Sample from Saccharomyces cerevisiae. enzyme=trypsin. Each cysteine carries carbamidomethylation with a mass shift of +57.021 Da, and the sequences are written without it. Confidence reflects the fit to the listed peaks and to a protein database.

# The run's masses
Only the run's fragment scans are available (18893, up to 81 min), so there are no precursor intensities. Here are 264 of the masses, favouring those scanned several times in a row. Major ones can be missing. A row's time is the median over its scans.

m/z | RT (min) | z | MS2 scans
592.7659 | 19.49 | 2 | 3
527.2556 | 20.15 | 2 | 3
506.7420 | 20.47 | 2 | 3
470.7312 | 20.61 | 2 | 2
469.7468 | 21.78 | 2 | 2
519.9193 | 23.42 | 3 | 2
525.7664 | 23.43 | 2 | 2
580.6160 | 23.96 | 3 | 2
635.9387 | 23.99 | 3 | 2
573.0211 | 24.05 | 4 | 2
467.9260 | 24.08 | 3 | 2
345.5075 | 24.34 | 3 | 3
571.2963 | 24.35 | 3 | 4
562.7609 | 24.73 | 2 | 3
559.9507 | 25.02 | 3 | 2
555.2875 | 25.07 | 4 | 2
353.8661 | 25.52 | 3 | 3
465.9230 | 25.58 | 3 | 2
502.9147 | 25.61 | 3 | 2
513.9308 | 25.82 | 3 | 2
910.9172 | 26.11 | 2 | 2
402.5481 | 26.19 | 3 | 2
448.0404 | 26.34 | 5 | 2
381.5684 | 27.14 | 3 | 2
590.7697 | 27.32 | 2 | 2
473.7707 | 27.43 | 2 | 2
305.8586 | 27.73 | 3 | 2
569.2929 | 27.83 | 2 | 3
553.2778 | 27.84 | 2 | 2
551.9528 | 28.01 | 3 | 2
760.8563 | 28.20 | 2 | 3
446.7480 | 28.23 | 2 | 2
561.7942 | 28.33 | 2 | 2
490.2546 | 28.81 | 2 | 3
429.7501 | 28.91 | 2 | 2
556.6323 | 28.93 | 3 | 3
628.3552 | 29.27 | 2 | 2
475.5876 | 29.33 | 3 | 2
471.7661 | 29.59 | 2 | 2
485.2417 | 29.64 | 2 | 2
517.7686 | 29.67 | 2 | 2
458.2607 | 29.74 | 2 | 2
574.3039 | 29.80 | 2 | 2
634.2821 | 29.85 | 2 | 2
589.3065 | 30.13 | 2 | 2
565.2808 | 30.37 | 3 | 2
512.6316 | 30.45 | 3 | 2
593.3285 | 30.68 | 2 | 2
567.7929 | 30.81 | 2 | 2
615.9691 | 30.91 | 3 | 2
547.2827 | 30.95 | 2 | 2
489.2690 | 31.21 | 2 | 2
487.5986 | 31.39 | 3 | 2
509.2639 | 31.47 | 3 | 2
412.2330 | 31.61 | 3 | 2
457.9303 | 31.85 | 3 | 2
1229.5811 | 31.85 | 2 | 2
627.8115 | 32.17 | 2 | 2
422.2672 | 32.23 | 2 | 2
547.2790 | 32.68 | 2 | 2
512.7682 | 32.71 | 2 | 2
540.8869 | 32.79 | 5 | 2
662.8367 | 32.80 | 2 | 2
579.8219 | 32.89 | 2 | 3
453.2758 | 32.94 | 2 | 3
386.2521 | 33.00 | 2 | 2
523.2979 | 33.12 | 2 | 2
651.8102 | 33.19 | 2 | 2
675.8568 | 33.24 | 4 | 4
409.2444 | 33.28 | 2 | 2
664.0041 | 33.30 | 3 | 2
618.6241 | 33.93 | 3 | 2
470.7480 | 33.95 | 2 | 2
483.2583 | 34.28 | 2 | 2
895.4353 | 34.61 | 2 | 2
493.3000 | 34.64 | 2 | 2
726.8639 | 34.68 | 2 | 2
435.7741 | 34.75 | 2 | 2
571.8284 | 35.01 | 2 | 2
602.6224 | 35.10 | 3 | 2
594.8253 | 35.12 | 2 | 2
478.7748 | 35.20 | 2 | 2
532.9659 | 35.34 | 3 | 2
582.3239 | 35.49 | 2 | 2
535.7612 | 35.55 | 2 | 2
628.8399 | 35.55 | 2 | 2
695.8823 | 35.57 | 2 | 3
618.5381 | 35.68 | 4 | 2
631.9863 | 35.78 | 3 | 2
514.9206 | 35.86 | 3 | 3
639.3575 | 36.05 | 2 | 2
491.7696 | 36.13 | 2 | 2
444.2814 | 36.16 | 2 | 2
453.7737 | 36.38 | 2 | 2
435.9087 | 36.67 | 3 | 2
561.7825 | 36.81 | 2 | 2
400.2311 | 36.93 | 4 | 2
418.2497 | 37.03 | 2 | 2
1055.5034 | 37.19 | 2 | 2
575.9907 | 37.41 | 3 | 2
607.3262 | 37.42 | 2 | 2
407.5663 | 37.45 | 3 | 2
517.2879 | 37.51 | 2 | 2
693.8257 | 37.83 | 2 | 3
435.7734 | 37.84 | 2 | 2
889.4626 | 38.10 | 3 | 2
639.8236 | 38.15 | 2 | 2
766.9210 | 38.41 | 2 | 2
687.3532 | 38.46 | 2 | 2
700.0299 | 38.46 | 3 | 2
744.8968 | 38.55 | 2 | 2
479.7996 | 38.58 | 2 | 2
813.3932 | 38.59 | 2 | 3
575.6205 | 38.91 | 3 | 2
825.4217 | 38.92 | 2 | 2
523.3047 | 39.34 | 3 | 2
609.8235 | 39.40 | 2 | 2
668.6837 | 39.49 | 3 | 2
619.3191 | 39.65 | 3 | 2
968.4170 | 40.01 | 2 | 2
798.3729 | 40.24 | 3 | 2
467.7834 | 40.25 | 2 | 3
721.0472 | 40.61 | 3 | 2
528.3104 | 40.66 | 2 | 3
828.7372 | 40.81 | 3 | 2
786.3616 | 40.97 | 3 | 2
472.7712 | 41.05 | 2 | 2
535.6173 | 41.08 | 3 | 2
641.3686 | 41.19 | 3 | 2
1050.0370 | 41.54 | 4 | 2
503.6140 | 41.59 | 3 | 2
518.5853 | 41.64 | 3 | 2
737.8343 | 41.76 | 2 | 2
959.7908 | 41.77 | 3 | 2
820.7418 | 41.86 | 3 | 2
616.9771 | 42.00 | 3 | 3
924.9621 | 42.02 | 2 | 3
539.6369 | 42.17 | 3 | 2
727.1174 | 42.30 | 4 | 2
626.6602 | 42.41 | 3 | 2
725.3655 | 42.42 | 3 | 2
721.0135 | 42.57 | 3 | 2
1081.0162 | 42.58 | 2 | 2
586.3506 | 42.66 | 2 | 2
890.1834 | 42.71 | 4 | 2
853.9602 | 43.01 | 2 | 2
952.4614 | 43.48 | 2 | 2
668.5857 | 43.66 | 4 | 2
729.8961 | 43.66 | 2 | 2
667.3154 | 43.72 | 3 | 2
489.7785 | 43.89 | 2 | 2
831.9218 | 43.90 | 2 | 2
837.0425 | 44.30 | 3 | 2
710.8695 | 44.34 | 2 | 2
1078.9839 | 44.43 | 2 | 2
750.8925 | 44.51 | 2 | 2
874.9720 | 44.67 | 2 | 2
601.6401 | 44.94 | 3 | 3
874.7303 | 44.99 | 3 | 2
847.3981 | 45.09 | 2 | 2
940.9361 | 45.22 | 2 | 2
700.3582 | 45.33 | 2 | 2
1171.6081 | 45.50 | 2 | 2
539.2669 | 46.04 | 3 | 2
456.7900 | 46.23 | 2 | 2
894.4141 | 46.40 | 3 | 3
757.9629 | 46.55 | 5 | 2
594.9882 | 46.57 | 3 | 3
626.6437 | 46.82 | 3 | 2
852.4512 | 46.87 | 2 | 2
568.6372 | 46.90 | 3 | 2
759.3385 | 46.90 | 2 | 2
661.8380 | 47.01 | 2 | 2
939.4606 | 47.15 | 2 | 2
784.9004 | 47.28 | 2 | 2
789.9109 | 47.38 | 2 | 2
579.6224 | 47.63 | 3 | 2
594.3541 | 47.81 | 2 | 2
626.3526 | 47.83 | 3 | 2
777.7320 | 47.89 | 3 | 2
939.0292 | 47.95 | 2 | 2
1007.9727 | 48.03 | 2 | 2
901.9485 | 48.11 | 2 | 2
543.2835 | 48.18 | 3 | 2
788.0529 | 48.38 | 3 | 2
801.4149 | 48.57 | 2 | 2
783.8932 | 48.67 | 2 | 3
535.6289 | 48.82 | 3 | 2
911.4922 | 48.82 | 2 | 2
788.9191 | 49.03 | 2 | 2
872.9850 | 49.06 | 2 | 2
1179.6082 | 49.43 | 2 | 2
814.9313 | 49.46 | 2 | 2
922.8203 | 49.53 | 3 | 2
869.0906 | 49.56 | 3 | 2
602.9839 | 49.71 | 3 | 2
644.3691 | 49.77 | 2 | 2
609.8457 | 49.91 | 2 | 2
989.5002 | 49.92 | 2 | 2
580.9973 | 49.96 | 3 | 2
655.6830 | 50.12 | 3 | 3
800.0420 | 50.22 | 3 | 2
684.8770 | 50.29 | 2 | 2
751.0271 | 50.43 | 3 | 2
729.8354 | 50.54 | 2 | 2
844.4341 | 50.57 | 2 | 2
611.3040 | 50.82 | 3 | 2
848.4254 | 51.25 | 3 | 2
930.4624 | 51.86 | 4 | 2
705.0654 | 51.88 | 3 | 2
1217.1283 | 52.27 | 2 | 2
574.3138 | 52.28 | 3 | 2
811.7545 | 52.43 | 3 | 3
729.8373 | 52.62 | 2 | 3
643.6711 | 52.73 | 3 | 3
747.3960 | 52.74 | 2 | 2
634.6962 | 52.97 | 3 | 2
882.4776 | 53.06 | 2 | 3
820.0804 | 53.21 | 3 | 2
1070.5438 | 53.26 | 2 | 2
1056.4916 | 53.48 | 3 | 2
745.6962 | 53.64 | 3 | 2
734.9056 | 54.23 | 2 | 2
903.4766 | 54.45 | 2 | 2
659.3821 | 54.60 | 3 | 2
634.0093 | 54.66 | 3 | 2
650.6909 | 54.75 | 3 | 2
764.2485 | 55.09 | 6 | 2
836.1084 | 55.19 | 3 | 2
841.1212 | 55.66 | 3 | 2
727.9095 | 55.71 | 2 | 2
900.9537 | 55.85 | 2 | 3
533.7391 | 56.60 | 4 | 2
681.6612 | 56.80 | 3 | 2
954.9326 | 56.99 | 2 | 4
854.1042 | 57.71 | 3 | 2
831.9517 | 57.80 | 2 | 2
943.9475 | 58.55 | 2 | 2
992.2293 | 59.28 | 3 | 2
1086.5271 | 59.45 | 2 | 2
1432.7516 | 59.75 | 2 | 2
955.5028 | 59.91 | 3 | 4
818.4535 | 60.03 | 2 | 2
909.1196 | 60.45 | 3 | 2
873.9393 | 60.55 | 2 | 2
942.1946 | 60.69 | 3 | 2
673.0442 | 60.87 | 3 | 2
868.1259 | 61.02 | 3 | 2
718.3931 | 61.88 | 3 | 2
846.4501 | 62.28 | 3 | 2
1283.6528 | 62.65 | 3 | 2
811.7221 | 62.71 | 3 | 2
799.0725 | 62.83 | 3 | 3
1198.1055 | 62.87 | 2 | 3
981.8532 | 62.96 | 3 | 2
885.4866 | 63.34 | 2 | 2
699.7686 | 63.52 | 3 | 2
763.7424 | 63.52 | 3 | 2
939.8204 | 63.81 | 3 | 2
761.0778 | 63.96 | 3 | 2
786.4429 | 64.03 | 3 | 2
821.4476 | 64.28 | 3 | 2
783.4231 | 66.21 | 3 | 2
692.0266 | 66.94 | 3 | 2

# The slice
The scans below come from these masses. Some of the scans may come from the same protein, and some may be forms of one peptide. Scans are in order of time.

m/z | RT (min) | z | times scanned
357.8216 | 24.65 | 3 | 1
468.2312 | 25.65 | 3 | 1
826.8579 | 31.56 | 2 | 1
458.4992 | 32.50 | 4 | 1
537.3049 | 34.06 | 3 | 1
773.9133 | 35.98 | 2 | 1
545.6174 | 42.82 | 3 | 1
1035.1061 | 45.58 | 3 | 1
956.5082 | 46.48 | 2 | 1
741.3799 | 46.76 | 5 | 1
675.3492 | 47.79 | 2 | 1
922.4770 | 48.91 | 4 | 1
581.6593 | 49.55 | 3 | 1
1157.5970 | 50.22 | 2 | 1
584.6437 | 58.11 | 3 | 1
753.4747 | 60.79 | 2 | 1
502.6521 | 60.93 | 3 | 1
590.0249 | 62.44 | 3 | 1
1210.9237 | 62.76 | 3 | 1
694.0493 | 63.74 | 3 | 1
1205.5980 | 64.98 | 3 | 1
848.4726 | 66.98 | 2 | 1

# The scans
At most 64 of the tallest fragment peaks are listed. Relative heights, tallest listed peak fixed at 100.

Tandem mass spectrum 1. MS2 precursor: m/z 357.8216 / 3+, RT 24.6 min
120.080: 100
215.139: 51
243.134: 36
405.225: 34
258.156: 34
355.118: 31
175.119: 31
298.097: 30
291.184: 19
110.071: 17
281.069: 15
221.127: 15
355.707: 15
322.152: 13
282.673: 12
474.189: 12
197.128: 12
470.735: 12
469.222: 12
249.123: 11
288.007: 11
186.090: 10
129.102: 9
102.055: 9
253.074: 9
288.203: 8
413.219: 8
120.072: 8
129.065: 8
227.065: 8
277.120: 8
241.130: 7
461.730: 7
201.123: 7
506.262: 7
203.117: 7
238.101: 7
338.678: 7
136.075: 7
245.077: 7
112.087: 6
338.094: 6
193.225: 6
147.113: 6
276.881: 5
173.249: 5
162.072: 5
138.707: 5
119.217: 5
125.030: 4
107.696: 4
Fragment assignments: 175.119 (y1 +R), 322.152 (y2 +M[Oxidation]), 469.222 (y3 +F), 298.097 (b2 +CH), 355.118 (b3 +G), 258.156 (y2-CH4SO), 405.225 (y3-CH4SO), 110.071 (imm(H)), 112.087 (imm(R-NH3)), 120.080 (imm(F))
Proposed peptides:
1) CHGFTFM[Oxidation]R [99%]

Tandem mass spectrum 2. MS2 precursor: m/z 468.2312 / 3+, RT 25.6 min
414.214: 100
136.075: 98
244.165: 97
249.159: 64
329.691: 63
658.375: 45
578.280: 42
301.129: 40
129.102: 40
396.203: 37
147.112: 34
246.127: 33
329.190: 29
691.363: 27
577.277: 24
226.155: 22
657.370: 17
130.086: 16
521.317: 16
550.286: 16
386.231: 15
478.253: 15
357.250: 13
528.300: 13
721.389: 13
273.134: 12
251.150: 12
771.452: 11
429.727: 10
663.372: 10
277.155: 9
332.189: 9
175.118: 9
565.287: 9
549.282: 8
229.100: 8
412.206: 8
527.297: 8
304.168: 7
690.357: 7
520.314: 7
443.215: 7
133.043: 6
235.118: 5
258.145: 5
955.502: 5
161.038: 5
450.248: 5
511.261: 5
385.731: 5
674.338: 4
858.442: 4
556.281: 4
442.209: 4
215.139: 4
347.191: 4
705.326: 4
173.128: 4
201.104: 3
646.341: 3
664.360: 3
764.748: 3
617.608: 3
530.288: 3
Fragment assignments: 147.112 (y1 +K), 347.191 (y3 +AE), 721.389 (y6 +FQV), 858.442 (y7 +H), 429.727 (y7²⁺), 955.502 (y8 +P), 478.253 (y8²⁺), 565.287 (y10²⁺ +SS), 129.102 (y1-H2O), 130.086 (y1-NH3), 258.145 (y2-H2O), 556.281 (y10-H2O²⁺), 133.043 (a1), 246.127 (a2)
Proposed peptides:
1) CISSPHFQVAEK [90%]

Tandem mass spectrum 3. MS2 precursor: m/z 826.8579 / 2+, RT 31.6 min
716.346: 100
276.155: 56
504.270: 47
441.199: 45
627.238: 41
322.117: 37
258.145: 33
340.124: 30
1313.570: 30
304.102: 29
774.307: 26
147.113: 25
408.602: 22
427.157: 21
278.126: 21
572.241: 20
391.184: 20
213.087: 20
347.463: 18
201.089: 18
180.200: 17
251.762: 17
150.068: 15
Fragment assignments: 147.113 (y1 +K), 276.155 (y2 +E), 391.184 (y3 +D), 504.270 (y4 +I), 716.346 (y6 +PD), 340.124 (b3 +DSH), 427.157 (b4 +S), 627.238 (b6 +AE), 774.307 (b7 +F), 258.145 (y2-H2O), 322.117 (b3-H2O), 201.089 (internal-AE), 213.087 (internal-PD), 441.199 (internal-PDID)
Proposed peptides:
1) DSHSAEFYPDIDEK [99%]

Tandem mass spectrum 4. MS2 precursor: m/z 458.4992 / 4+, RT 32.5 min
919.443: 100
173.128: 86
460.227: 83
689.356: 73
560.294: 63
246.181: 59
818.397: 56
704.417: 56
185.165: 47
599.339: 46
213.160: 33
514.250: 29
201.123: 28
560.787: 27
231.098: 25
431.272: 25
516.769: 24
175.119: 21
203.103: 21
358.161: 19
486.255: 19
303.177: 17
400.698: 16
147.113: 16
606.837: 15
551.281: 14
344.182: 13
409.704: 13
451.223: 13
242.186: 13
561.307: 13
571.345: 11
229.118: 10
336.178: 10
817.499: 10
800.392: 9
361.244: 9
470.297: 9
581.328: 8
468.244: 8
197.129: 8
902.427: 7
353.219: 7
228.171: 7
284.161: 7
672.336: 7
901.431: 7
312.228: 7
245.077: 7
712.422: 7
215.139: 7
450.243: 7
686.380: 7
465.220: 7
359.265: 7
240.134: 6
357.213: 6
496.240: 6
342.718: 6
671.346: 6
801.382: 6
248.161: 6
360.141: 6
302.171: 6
Fragment assignments: 175.119 (y1 +R), 303.177 (y2 +Q), 431.272 (y3 +K), 689.356 (y5 +EE), 818.397 (y6 +E), 409.704 (y6²⁺), 919.443 (y7 +T), 460.227 (y7²⁺), 516.769 (y8²⁺ +L), 242.186 (b2 +LK), 470.297 (b4 +LD), 599.339 (b5 +E), 712.422 (b6 +I), 671.346 (y5-H2O), 672.336 (y5-NH3), 336.178 (y5-H2O²⁺), 800.392 (y6-H2O), 400.698 (y6-H2O²⁺), 901.431 (y7-H2O), 902.427 (y7-NH3), 451.223 (y7-H2O²⁺), 551.281 (y9-H2O²⁺), 581.328 (b5-H2O), 571.345 (a5), 173.128 (internal-IS-CO), 197.129 (internal-LT-H2O), 201.123 (internal-IS), 203.103 (internal-TE-CO), 215.139 (internal-LT), 229.118 (internal-LD), 231.098 (internal-TE), 245.077 (internal-DE), 284.161 (internal-SLT-H2O), 302.171 (internal-SLT), 344.182 (internal-LTE), 357.213 (internal-KLD), 358.161 (internal-LDE), 360.141 (internal-TEE), 486.255 (internal-KLDE)
Proposed peptides:
1) LKLDEISLTEEEKQR [99%]

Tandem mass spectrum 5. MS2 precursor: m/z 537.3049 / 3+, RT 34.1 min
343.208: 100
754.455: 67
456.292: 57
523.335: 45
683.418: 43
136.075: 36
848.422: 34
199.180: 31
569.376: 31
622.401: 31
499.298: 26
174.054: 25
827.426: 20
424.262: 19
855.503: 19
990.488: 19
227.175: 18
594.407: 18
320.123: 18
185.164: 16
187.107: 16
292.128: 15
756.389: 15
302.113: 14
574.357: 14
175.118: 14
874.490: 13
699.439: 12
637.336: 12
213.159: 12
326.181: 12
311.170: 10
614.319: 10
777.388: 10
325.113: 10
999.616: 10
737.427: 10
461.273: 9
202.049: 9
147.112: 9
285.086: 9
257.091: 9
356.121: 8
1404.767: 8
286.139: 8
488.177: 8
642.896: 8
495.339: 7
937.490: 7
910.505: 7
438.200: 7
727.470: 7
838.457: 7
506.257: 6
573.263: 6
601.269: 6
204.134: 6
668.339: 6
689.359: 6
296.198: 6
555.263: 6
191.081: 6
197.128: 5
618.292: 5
Fragment assignments: 147.112 (y1 +K), 204.134 (y2 +G), 461.273 (y5 +SGI), 574.357 (y6 +I), 874.490 (y10), 637.336 (b5), 937.490 (b9), 187.107 (y2-NH3), 136.075 (imm(Y))
Proposed peptides:
1) M[Oxidation]KYVVVSGGVISGIGK [90%]

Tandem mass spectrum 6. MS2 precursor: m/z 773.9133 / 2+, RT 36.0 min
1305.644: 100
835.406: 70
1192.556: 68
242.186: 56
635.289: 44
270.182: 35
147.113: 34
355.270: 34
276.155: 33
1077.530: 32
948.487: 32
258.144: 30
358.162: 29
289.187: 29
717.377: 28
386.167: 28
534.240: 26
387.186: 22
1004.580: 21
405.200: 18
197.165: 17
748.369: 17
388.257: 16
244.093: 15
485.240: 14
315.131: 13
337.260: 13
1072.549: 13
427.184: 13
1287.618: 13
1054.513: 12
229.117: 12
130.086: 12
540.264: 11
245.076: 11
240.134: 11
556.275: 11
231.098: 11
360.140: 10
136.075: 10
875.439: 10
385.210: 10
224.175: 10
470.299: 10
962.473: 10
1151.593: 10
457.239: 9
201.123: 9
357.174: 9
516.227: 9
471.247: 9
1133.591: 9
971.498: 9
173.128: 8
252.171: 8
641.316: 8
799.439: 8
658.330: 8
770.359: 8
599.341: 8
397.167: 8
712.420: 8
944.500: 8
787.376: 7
Compared with scan 4, this peptide measures about 284.16 Da lighter. The peaks in common include scan 4's b2, b4, b5 and b6. Shifted by that mass: that scan's y3 to 147.113 (y1 here), y5 to 405.200 (y3 here), y6 to 534.240 (y4 here), y7 to 635.289 (y5 here).
Fragment assignments: 147.113 (y1 +K), 276.155 (y2 +E), 405.200 (y3 +E), 534.240 (y4 +E), 635.289 (y5 +T), 748.369 (y6 +L), 835.406 (y7 +S), 948.487 (y8 +I), 1077.530 (y9 +E), 1192.556 (y10 +D), 1305.644 (y11 +L), 717.377 (y12²⁺ +K), 242.186 (b2 +LK), 355.270 (b3 +L), 470.299 (b4 +D), 599.341 (b5 +E), 712.420 (b6 +I), 130.086 (y1-NH3), 258.144 (y2-H2O), 387.186 (y3-H2O), 516.227 (y4-H2O), 224.175 (b2-H2O), 337.260 (b3-H2O), 173.128 (internal-IS-CO), 201.123 (internal-IS), 229.117 (internal-LD), 231.098 (internal-TE), 245.076 (internal-DE), 358.162 (internal-LDE), 360.140 (internal-TEE), 471.247 (internal-LDEI)
Proposed peptides:
1) LKLDEISLTEEEK [99%]

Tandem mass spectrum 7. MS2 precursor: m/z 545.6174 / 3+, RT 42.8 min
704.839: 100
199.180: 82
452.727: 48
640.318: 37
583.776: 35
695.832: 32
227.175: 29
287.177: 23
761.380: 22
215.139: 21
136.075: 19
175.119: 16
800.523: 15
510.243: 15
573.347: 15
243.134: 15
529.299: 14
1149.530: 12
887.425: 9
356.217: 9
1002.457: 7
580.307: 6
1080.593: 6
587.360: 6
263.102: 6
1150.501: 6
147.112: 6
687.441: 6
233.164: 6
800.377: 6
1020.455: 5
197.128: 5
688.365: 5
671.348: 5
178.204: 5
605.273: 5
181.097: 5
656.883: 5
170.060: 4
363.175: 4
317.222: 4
Fragment assignments: 175.119 (y1 +R), 573.347 (y4 +IRE), 287.177 (y4²⁺), 452.727 (y7²⁺ +SED), 510.243 (y8²⁺ +D), 583.776 (y9²⁺ +F), 640.318 (y10²⁺ +L), 704.839 (y11²⁺ +E), 761.380 (y12²⁺ +L), 227.175 (b2 +LL), 356.217 (b3 +E), 671.348 (y5-NH3), 887.425 (y7-NH3), 1002.457 (y8-NH3), 695.832 (y11-H2O²⁺), 199.180 (a2), 215.139 (internal-LE-CO), 243.134 (internal-LE), 263.102 (internal-FD)
Proposed peptides:
1) LLELFDSEDIRER [99%]

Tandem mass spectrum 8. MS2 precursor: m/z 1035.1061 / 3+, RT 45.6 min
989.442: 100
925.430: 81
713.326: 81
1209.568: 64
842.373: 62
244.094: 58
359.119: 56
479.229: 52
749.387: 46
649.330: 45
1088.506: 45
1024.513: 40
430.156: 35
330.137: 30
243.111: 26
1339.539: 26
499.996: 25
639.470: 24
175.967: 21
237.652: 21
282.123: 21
Fragment assignments: 479.229 (y4), 713.326 (y6 +SF), 842.373 (y7 +E), 989.442 (y8 +F), 1088.506 (y9 +V), 244.094 (b2 +NE), 359.119 (b3 +D), 430.156 (b4 +A), 649.330 (y6-CH4SO), 1024.513 (y9-CH4SO), 243.111 (internal-NQ)
Proposed peptides:
1) NEDACSFTLYGDGASNQGQVFESFNM[Oxidation]AK [90%]

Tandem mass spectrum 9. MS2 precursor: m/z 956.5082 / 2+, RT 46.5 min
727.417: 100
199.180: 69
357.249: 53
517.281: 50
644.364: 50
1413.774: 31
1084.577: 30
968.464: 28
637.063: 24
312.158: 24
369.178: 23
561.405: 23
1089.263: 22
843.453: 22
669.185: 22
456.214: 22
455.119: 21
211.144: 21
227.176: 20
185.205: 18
Fragment assignments: 357.249 (y3 +PLK), 517.281 (y4 +C), 727.417 (y6 +PI), 1084.577 (y9 +ELD), 227.176 (b2 +LI), 199.180 (a2), 211.144 (internal-PI)
Proposed peptides:
1) LIDGTSQIELDPICPLK [90%]

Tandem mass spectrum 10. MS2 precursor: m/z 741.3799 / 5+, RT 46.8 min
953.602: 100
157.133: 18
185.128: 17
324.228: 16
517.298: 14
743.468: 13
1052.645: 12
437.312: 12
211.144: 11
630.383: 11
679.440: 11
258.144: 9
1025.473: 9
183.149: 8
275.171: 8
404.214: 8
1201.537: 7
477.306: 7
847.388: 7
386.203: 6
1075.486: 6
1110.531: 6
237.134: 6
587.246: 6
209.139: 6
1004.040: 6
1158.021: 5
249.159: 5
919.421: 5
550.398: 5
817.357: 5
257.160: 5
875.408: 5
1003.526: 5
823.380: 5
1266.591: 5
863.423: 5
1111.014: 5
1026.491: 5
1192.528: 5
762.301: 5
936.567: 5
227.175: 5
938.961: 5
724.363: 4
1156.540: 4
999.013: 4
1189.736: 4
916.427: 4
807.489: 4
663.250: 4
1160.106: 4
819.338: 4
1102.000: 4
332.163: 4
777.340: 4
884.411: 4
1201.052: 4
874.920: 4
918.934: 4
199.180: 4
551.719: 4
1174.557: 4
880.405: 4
Fragment assignments: 275.171 (y2 +QK), 404.214 (y3 +E), 517.298 (y4 +L), 630.383 (y5 +L), 743.468 (y6 +L), 953.602 (y8 +PL), 477.306 (y8²⁺), 1189.736 (y10 +HV), 1003.526 (y17²⁺), 185.128 (b2 +IA), 332.163 (b3 +M[Oxidation]), 884.411 (b23³⁺), 257.160 (y2-H2O), 258.144 (y2-NH3), 386.203 (y3-H2O), 936.567 (y8-NH3), 157.133 (a2), 183.149 (internal-PL-CO), 199.180 (internal-LL-CO), 209.139 (internal-HV-CO), 211.144 (internal-PL), 227.175 (internal-LL), 237.134 (internal-HV), 324.228 (internal-PLL), 437.312 (internal-PLLL), 550.398 (internal-PLLLL), 679.440 (internal-PLLLLE)
Proposed peptides:
1) IAM[Oxidation]FCHVGPEQVVNVHDVNSTYHVPLLLLEQK [90%]

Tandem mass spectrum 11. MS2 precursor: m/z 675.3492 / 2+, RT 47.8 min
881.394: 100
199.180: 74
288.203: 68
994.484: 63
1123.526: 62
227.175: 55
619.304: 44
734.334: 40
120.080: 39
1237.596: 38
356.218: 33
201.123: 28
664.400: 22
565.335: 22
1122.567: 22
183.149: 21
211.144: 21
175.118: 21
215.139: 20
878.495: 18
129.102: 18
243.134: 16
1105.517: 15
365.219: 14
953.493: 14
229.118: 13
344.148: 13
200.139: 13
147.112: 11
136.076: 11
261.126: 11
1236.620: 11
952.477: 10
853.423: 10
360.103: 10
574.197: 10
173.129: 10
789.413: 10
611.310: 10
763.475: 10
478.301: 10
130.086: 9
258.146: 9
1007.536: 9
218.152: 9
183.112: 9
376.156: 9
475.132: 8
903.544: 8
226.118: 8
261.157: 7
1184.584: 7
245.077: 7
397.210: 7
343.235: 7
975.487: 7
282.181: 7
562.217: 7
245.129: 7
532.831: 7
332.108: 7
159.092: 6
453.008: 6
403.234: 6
Compared with scan 7, this peptide measures about 285.15 Da lighter. The peaks in common include scan 7's b2, b3 and y1. Shifted by that mass: that scan's y4 to 288.203 (y2 here).
Fragment assignments: 175.118 (y1 +R), 288.203 (y2 +I), 403.234 (y3 +D), 619.304 (y5 +SE), 734.334 (y6 +D), 881.394 (y7 +F), 994.484 (y8 +L), 1123.526 (y9 +E), 1236.620 (y10 +L), 227.175 (b2 +LL), 356.218 (b3 +E), 1105.517 (y9-H2O), 199.180 (a2), 201.123 (internal-DI-CO), 215.139 (internal-LE-CO), 229.118 (internal-DI), 243.134 (internal-LE), 245.077 (internal-ED), 261.157 (internal-LF), 332.108 (internal-DSE), 120.080 (imm(F))
Proposed peptides:
1) LLELFDSEDIR [99%]

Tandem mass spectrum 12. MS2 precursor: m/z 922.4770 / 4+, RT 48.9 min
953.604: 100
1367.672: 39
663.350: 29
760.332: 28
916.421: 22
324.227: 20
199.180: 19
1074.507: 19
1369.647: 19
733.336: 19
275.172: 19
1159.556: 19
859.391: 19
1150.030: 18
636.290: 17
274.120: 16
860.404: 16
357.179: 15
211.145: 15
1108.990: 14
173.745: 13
Fragment assignments: 275.172 (y2 +QK), 953.604 (y8), 760.332 (b6), 859.391 (b7 +V), 916.421 (b8 +G), 1369.647 (b12), 1367.672 (b24²⁺), 1159.556 (b21-NH3²⁺), 211.145 (internal-PL), 357.179 (internal-EQV)
Proposed peptides:
1) IAMFCHVGPEQVVNVHDVNSTYHVPLLLLEQK [60%]

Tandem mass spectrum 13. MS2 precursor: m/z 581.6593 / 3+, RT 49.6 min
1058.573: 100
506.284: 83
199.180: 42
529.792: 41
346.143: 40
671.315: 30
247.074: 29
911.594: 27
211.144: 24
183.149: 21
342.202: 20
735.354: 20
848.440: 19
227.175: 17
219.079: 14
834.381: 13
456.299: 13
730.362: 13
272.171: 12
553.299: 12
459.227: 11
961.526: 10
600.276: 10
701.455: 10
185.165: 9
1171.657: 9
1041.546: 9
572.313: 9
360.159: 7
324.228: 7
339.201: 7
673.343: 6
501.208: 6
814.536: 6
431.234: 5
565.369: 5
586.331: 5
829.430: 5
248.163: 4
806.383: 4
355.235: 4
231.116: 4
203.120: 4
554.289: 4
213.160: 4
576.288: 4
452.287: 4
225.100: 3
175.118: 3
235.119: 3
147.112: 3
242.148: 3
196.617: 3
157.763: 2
Fragment assignments: 175.118 (y1 +R), 272.171 (y2 +P), 506.284 (y4 +PH), 735.354 (y6 +ND), 848.440 (y7 +I), 961.526 (y8 +L), 1058.573 (y9 +P), 529.792 (y9²⁺), 1171.657 (y10 +I), 586.331 (y10²⁺), 227.175 (b2 +IL), 342.202 (b3 +D), 572.313 (b5 +MV), 1041.546 (y9-NH3), 199.180 (a2), 183.149 (internal-IP-CO), 203.120 (internal-MV-CO), 211.144 (internal-IP), 219.079 (internal-DM-CO), 231.116 (internal-MV), 235.119 (internal-PH), 247.074 (internal-DM), 324.228 (internal-IPL), 346.143 (internal-DMV), 360.159 (internal-LDM), 459.227 (internal-LDMV), 553.299 (internal-PLIND)
Proposed peptides:
1) ILDMVIPLINDPHPR [99%]
Further peaks fit a co-eluting peptide: VIVVTGFAEVGPWGSAR (3+), giving 213.160 (b2), 576.288 (y5), 673.343 (y6), 730.362 (y7), 829.430 (y8)

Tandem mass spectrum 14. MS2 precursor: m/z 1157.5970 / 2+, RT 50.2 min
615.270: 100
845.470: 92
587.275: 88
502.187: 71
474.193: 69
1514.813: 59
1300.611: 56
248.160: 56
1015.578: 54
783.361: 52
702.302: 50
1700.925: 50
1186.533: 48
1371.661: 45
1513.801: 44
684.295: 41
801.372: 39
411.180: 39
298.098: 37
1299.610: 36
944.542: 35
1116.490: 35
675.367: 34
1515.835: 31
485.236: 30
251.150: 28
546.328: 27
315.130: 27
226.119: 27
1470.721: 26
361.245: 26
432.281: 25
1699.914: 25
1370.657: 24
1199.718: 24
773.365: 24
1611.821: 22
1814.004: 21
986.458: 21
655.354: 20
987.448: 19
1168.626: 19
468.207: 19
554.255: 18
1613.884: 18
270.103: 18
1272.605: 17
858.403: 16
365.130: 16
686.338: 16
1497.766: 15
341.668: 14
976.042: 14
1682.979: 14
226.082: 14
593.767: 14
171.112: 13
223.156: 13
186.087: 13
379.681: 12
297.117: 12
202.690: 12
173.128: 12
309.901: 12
Fragment assignments: 248.160 (y2 +TK), 361.245 (y3 +I), 432.281 (y4 +A), 546.328 (y5 +N), 675.367 (y6 +E), 845.470 (y8 +GI), 944.542 (y9 +V), 1015.578 (y10 +A), 1199.718 (y12 +AI), 1513.801 (y15 +GQE), 1699.914 (y17 +SV), 365.130 (b3 +GFC), 502.187 (b4 +H), 615.270 (b5 +L), 702.302 (b6 +S), 801.372 (b7 +V), 858.403 (b8 +G), 986.458 (b9 +Q), 1186.533 (b11 +EA), 593.767 (b11²⁺), 1299.610 (b12 +I), 1370.657 (b13 +A), 684.295 (b6-H2O), 783.361 (b7-H2O), 474.193 (a4), 587.275 (a5), 171.112 (internal-AV), 186.087 (internal-GQ), 223.156 (internal-HL-CO), 251.150 (internal-HL), 270.103 (internal-CH-CO), 297.117 (internal-GQE-H2O), 298.098 (internal-CH), 315.130 (internal-GQE), 411.180 (internal-CHL), 1300.611 (b12 isotope), 1514.813 (y15 isotope), 1700.925 (y17 isotope)
Proposed peptides:
1) GFCHLSVGQEAIAVGIENAITK [99%]

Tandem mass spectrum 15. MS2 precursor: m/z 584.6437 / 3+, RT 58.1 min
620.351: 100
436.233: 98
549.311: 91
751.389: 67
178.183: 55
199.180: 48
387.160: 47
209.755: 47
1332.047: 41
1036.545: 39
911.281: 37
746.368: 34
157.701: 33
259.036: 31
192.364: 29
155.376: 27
Fragment assignments: 436.233 (y3 +FNR), 549.311 (y4 +I), 620.351 (y5 +A), 751.389 (y6 +M), 199.180 (a2)
Proposed peptides:
1) LLGFLPSSDAMAIFNR [90%]

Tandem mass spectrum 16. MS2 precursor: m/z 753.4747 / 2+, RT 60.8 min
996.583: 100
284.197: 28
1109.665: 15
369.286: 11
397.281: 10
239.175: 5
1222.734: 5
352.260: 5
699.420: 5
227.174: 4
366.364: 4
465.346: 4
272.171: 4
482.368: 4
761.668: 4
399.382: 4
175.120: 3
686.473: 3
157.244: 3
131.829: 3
Fragment assignments: 175.120 (y1 +R), 272.171 (y2 +P), 699.420 (y6), 996.583 (y9 +PSL), 1109.665 (y10 +L), 284.197 (b3 +LGI), 397.281 (b4 +L), 369.286 (a4), 227.174 (internal-IL)
Proposed peptides:
1) LGILLPSLLNSLPR [90%]

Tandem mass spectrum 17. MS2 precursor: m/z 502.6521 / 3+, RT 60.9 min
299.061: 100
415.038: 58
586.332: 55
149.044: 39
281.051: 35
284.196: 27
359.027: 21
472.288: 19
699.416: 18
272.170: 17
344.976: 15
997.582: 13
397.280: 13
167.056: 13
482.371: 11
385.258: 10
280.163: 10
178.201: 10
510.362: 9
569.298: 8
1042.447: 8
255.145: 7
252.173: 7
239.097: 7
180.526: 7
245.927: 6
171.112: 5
The same neutral mass as scan 16, in a different charge state and at about the same time. Shared peaks include that scan's b3, b4, y2 and y6.
Fragment assignments: 272.170 (y2 +PR), 385.258 (y3 +L), 472.288 (y4 +S), 586.332 (y5 +N), 699.416 (y6 +L), 171.112 (b2 +LG), 284.196 (b3 +I), 397.280 (b4 +L), 510.362 (b5 +L), 255.145 (y2-NH3), 569.298 (y5-NH3), 482.371 (a5)
Proposed peptides:
1) LGILLPSLLNSLPR [99%]

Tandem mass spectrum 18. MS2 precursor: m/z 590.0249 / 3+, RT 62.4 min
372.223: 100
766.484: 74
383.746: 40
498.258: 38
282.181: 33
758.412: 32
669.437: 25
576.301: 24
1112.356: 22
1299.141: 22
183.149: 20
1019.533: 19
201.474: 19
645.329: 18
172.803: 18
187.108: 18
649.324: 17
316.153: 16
Fragment assignments: 372.223 (y3 +PQK), 669.437 (y6 +IAI), 766.484 (y7 +P), 383.746 (y7²⁺), 316.153 (b3 +ISD), 576.301 (b5 +LF), 758.412 (b7-H2O), 282.181 (internal-PIA)
Proposed peptides:
1) ISDLFISILPIAIPQK [90%]

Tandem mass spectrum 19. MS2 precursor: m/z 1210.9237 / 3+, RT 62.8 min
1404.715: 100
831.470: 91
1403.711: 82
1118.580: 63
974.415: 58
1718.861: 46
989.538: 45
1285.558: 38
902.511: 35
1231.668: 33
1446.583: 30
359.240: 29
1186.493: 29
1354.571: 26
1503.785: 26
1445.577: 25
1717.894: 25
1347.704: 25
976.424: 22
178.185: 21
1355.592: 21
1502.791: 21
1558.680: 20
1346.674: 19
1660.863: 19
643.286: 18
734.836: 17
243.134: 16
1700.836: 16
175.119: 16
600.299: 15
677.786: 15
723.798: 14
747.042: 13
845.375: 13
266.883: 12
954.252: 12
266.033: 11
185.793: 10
Fragment assignments: 175.119 (y1 +R), 359.240 (y3 +AL), 831.470 (y7), 902.511 (y8 +A), 989.538 (y9 +S), 1118.580 (y10 +E), 1231.668 (y11 +I), 1346.674 (y12 +D), 1403.711 (y13 +G), 1502.791 (y14 +V), 1660.863 (y16 +GT), 1717.894 (y17 +G), 845.375 (b8), 974.415 (b9 +E), 1186.493 (b11 +PD), 1285.558 (b12 +V), 1445.577 (b13 +C), 1558.680 (b14 +I), 1700.836 (y17-NH3), 243.134 (internal-IE), 1404.715 (y13 isotope), 1446.583 (b13 isotope), 1503.785 (y14 isotope)
Proposed peptides:
1) IPVDDTGM[Oxidation]EPDVCIIELGGTVGDIESAPFVEALR [99%]

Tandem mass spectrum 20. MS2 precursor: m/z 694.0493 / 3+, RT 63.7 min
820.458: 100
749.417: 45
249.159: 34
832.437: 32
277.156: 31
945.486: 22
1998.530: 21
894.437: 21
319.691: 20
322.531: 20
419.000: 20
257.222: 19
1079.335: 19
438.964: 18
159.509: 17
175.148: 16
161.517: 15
Fragment assignments: 749.417 (y7), 820.458 (y8 +A), 277.156 (b2 +LY), 945.486 (b8), 249.159 (a2)
Proposed peptides:
1) LYVQEQALTTIAFIAEAAK [60%]

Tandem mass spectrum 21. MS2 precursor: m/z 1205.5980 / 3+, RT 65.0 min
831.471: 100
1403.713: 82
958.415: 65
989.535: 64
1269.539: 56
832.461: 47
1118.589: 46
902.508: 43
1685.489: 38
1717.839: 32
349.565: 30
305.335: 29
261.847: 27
Relative to scan 19, this peptide measures about 15.98 Da lighter. The peaks in common include that scan's y7, y8, y9, y10 and y13.
Fragment assignments: 831.471 (y7), 902.508 (y8 +A), 989.535 (y9 +S), 1118.589 (y10 +E), 1403.713 (y13 +GDI), 958.415 (b9)
Proposed peptides:
1) IPVDDTGMEPDVCIIELGGTVGDIESAPFVEALR [60%]

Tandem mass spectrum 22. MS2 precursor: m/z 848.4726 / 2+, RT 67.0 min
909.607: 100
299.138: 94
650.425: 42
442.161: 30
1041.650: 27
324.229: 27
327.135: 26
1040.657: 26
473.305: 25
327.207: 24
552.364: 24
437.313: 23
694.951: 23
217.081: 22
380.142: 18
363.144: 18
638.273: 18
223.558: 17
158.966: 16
Fragment assignments: 473.305 (y4), 909.607 (y8), 1040.657 (y9 +M), 327.135 (b2 +YY), 442.161 (b3 +D), 638.273 (b5-H2O), 299.138 (a2), 217.081 (internal-DT), 324.229 (internal-PLL), 437.313 (internal-PLLL), 650.425 (internal-PLLLNV)
Proposed peptides:
1) YYDTLMPLLLNVLK [90%]

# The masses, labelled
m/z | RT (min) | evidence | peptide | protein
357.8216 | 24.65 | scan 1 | CHGFTFM[Oxidation]R | PDA1
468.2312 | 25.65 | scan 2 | CISSPHFQVAEK | RTS1
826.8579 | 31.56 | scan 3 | DSHSAEFYPDIDEK | URA7
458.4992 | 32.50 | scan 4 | LKLDEISLTEEEKQR | URA7
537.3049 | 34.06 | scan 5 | M[Oxidation]KYVVVSGGVISGIGK | URA7 (or a close relative)
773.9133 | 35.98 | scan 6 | LKLDEISLTEEEK | URA7
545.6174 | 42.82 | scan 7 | LLELFDSEDIRER | RTS1
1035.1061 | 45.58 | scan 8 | NEDACSFTLYGDGASNQGQVFESFNM[Oxidation]AK | PDA1
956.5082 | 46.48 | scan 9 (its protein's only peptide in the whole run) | LIDGTSQIELDPICPLK | TRS65 (rests on one peptide)
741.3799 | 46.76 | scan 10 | IAM[Oxidation]FCHVGPEQVVNVHDVNSTYHVPLLLLEQK | URA7
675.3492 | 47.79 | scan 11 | LLELFDSEDIR | RTS1
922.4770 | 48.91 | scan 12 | IAMFCHVGPEQVVNVHDVNSTYHVPLLLLEQK (uncertain) | URA7, if the peptide is right
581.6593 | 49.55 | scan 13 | ILDMVIPLINDPHPR | PSE1
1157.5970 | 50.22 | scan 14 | GFCHLSVGQEAIAVGIENAITK | PDA1
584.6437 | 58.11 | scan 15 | LLGFLPSSDAMAIFNR | PSE1
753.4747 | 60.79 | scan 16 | LGILLPSLLNSLPR | PSE1
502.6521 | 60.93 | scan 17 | LGILLPSLLNSLPR | PSE1
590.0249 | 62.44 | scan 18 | ISDLFISILPIAIPQK | MTC1
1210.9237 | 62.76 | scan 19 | IPVDDTGM[Oxidation]EPDVCIIELGGTVGDIESAPFVEALR | URA7
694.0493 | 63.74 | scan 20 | LYVQEQALTTIAFIAEAAK (uncertain) | PSE1, if the peptide is right
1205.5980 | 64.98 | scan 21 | IPVDDTGMEPDVCIIELGGTVGDIESAPFVEALR (uncertain) | URA7, if the peptide is right
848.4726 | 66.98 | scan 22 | YYDTLMPLLLNVLK | PSE1

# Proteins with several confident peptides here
- Scans 1, 8 and 14: 3 peptides of Pyruvate dehydrogenase E1 component subunit alpha, mitochondrial (PDA1, P16387). These scans cover residues 109-130, 140-147 and 205-232 of its 420 residues.
- Scans 2, 7 and 11: 3 peptides of Serine/threonine-protein phosphatase 2A 56 kDa regulatory subunit delta isoform (RTS1, P38903). These scans cover residues 416-428 and 583-594 of its 757 residues.
- Scans 3, 4, 5, 6, 10 and 19: 6 peptides of CTP synthase 1 (URA7, P28274). These scans cover residues 1-16, 131-164, 228-259, 268-282 and 423-436 of its 579 residues. 1 of the peptides could also come from a close relative. Scans 12 and 21 may belong here too.
- Scans 13, 15, 16, 17 and 22: 4 peptides of Importin subunit beta-3 (PSE1, P32337). These scans cover residues 216-229, 409-423, 531-544 and 1060-1075 of its 1089 residues. Scan 20 may belong here too.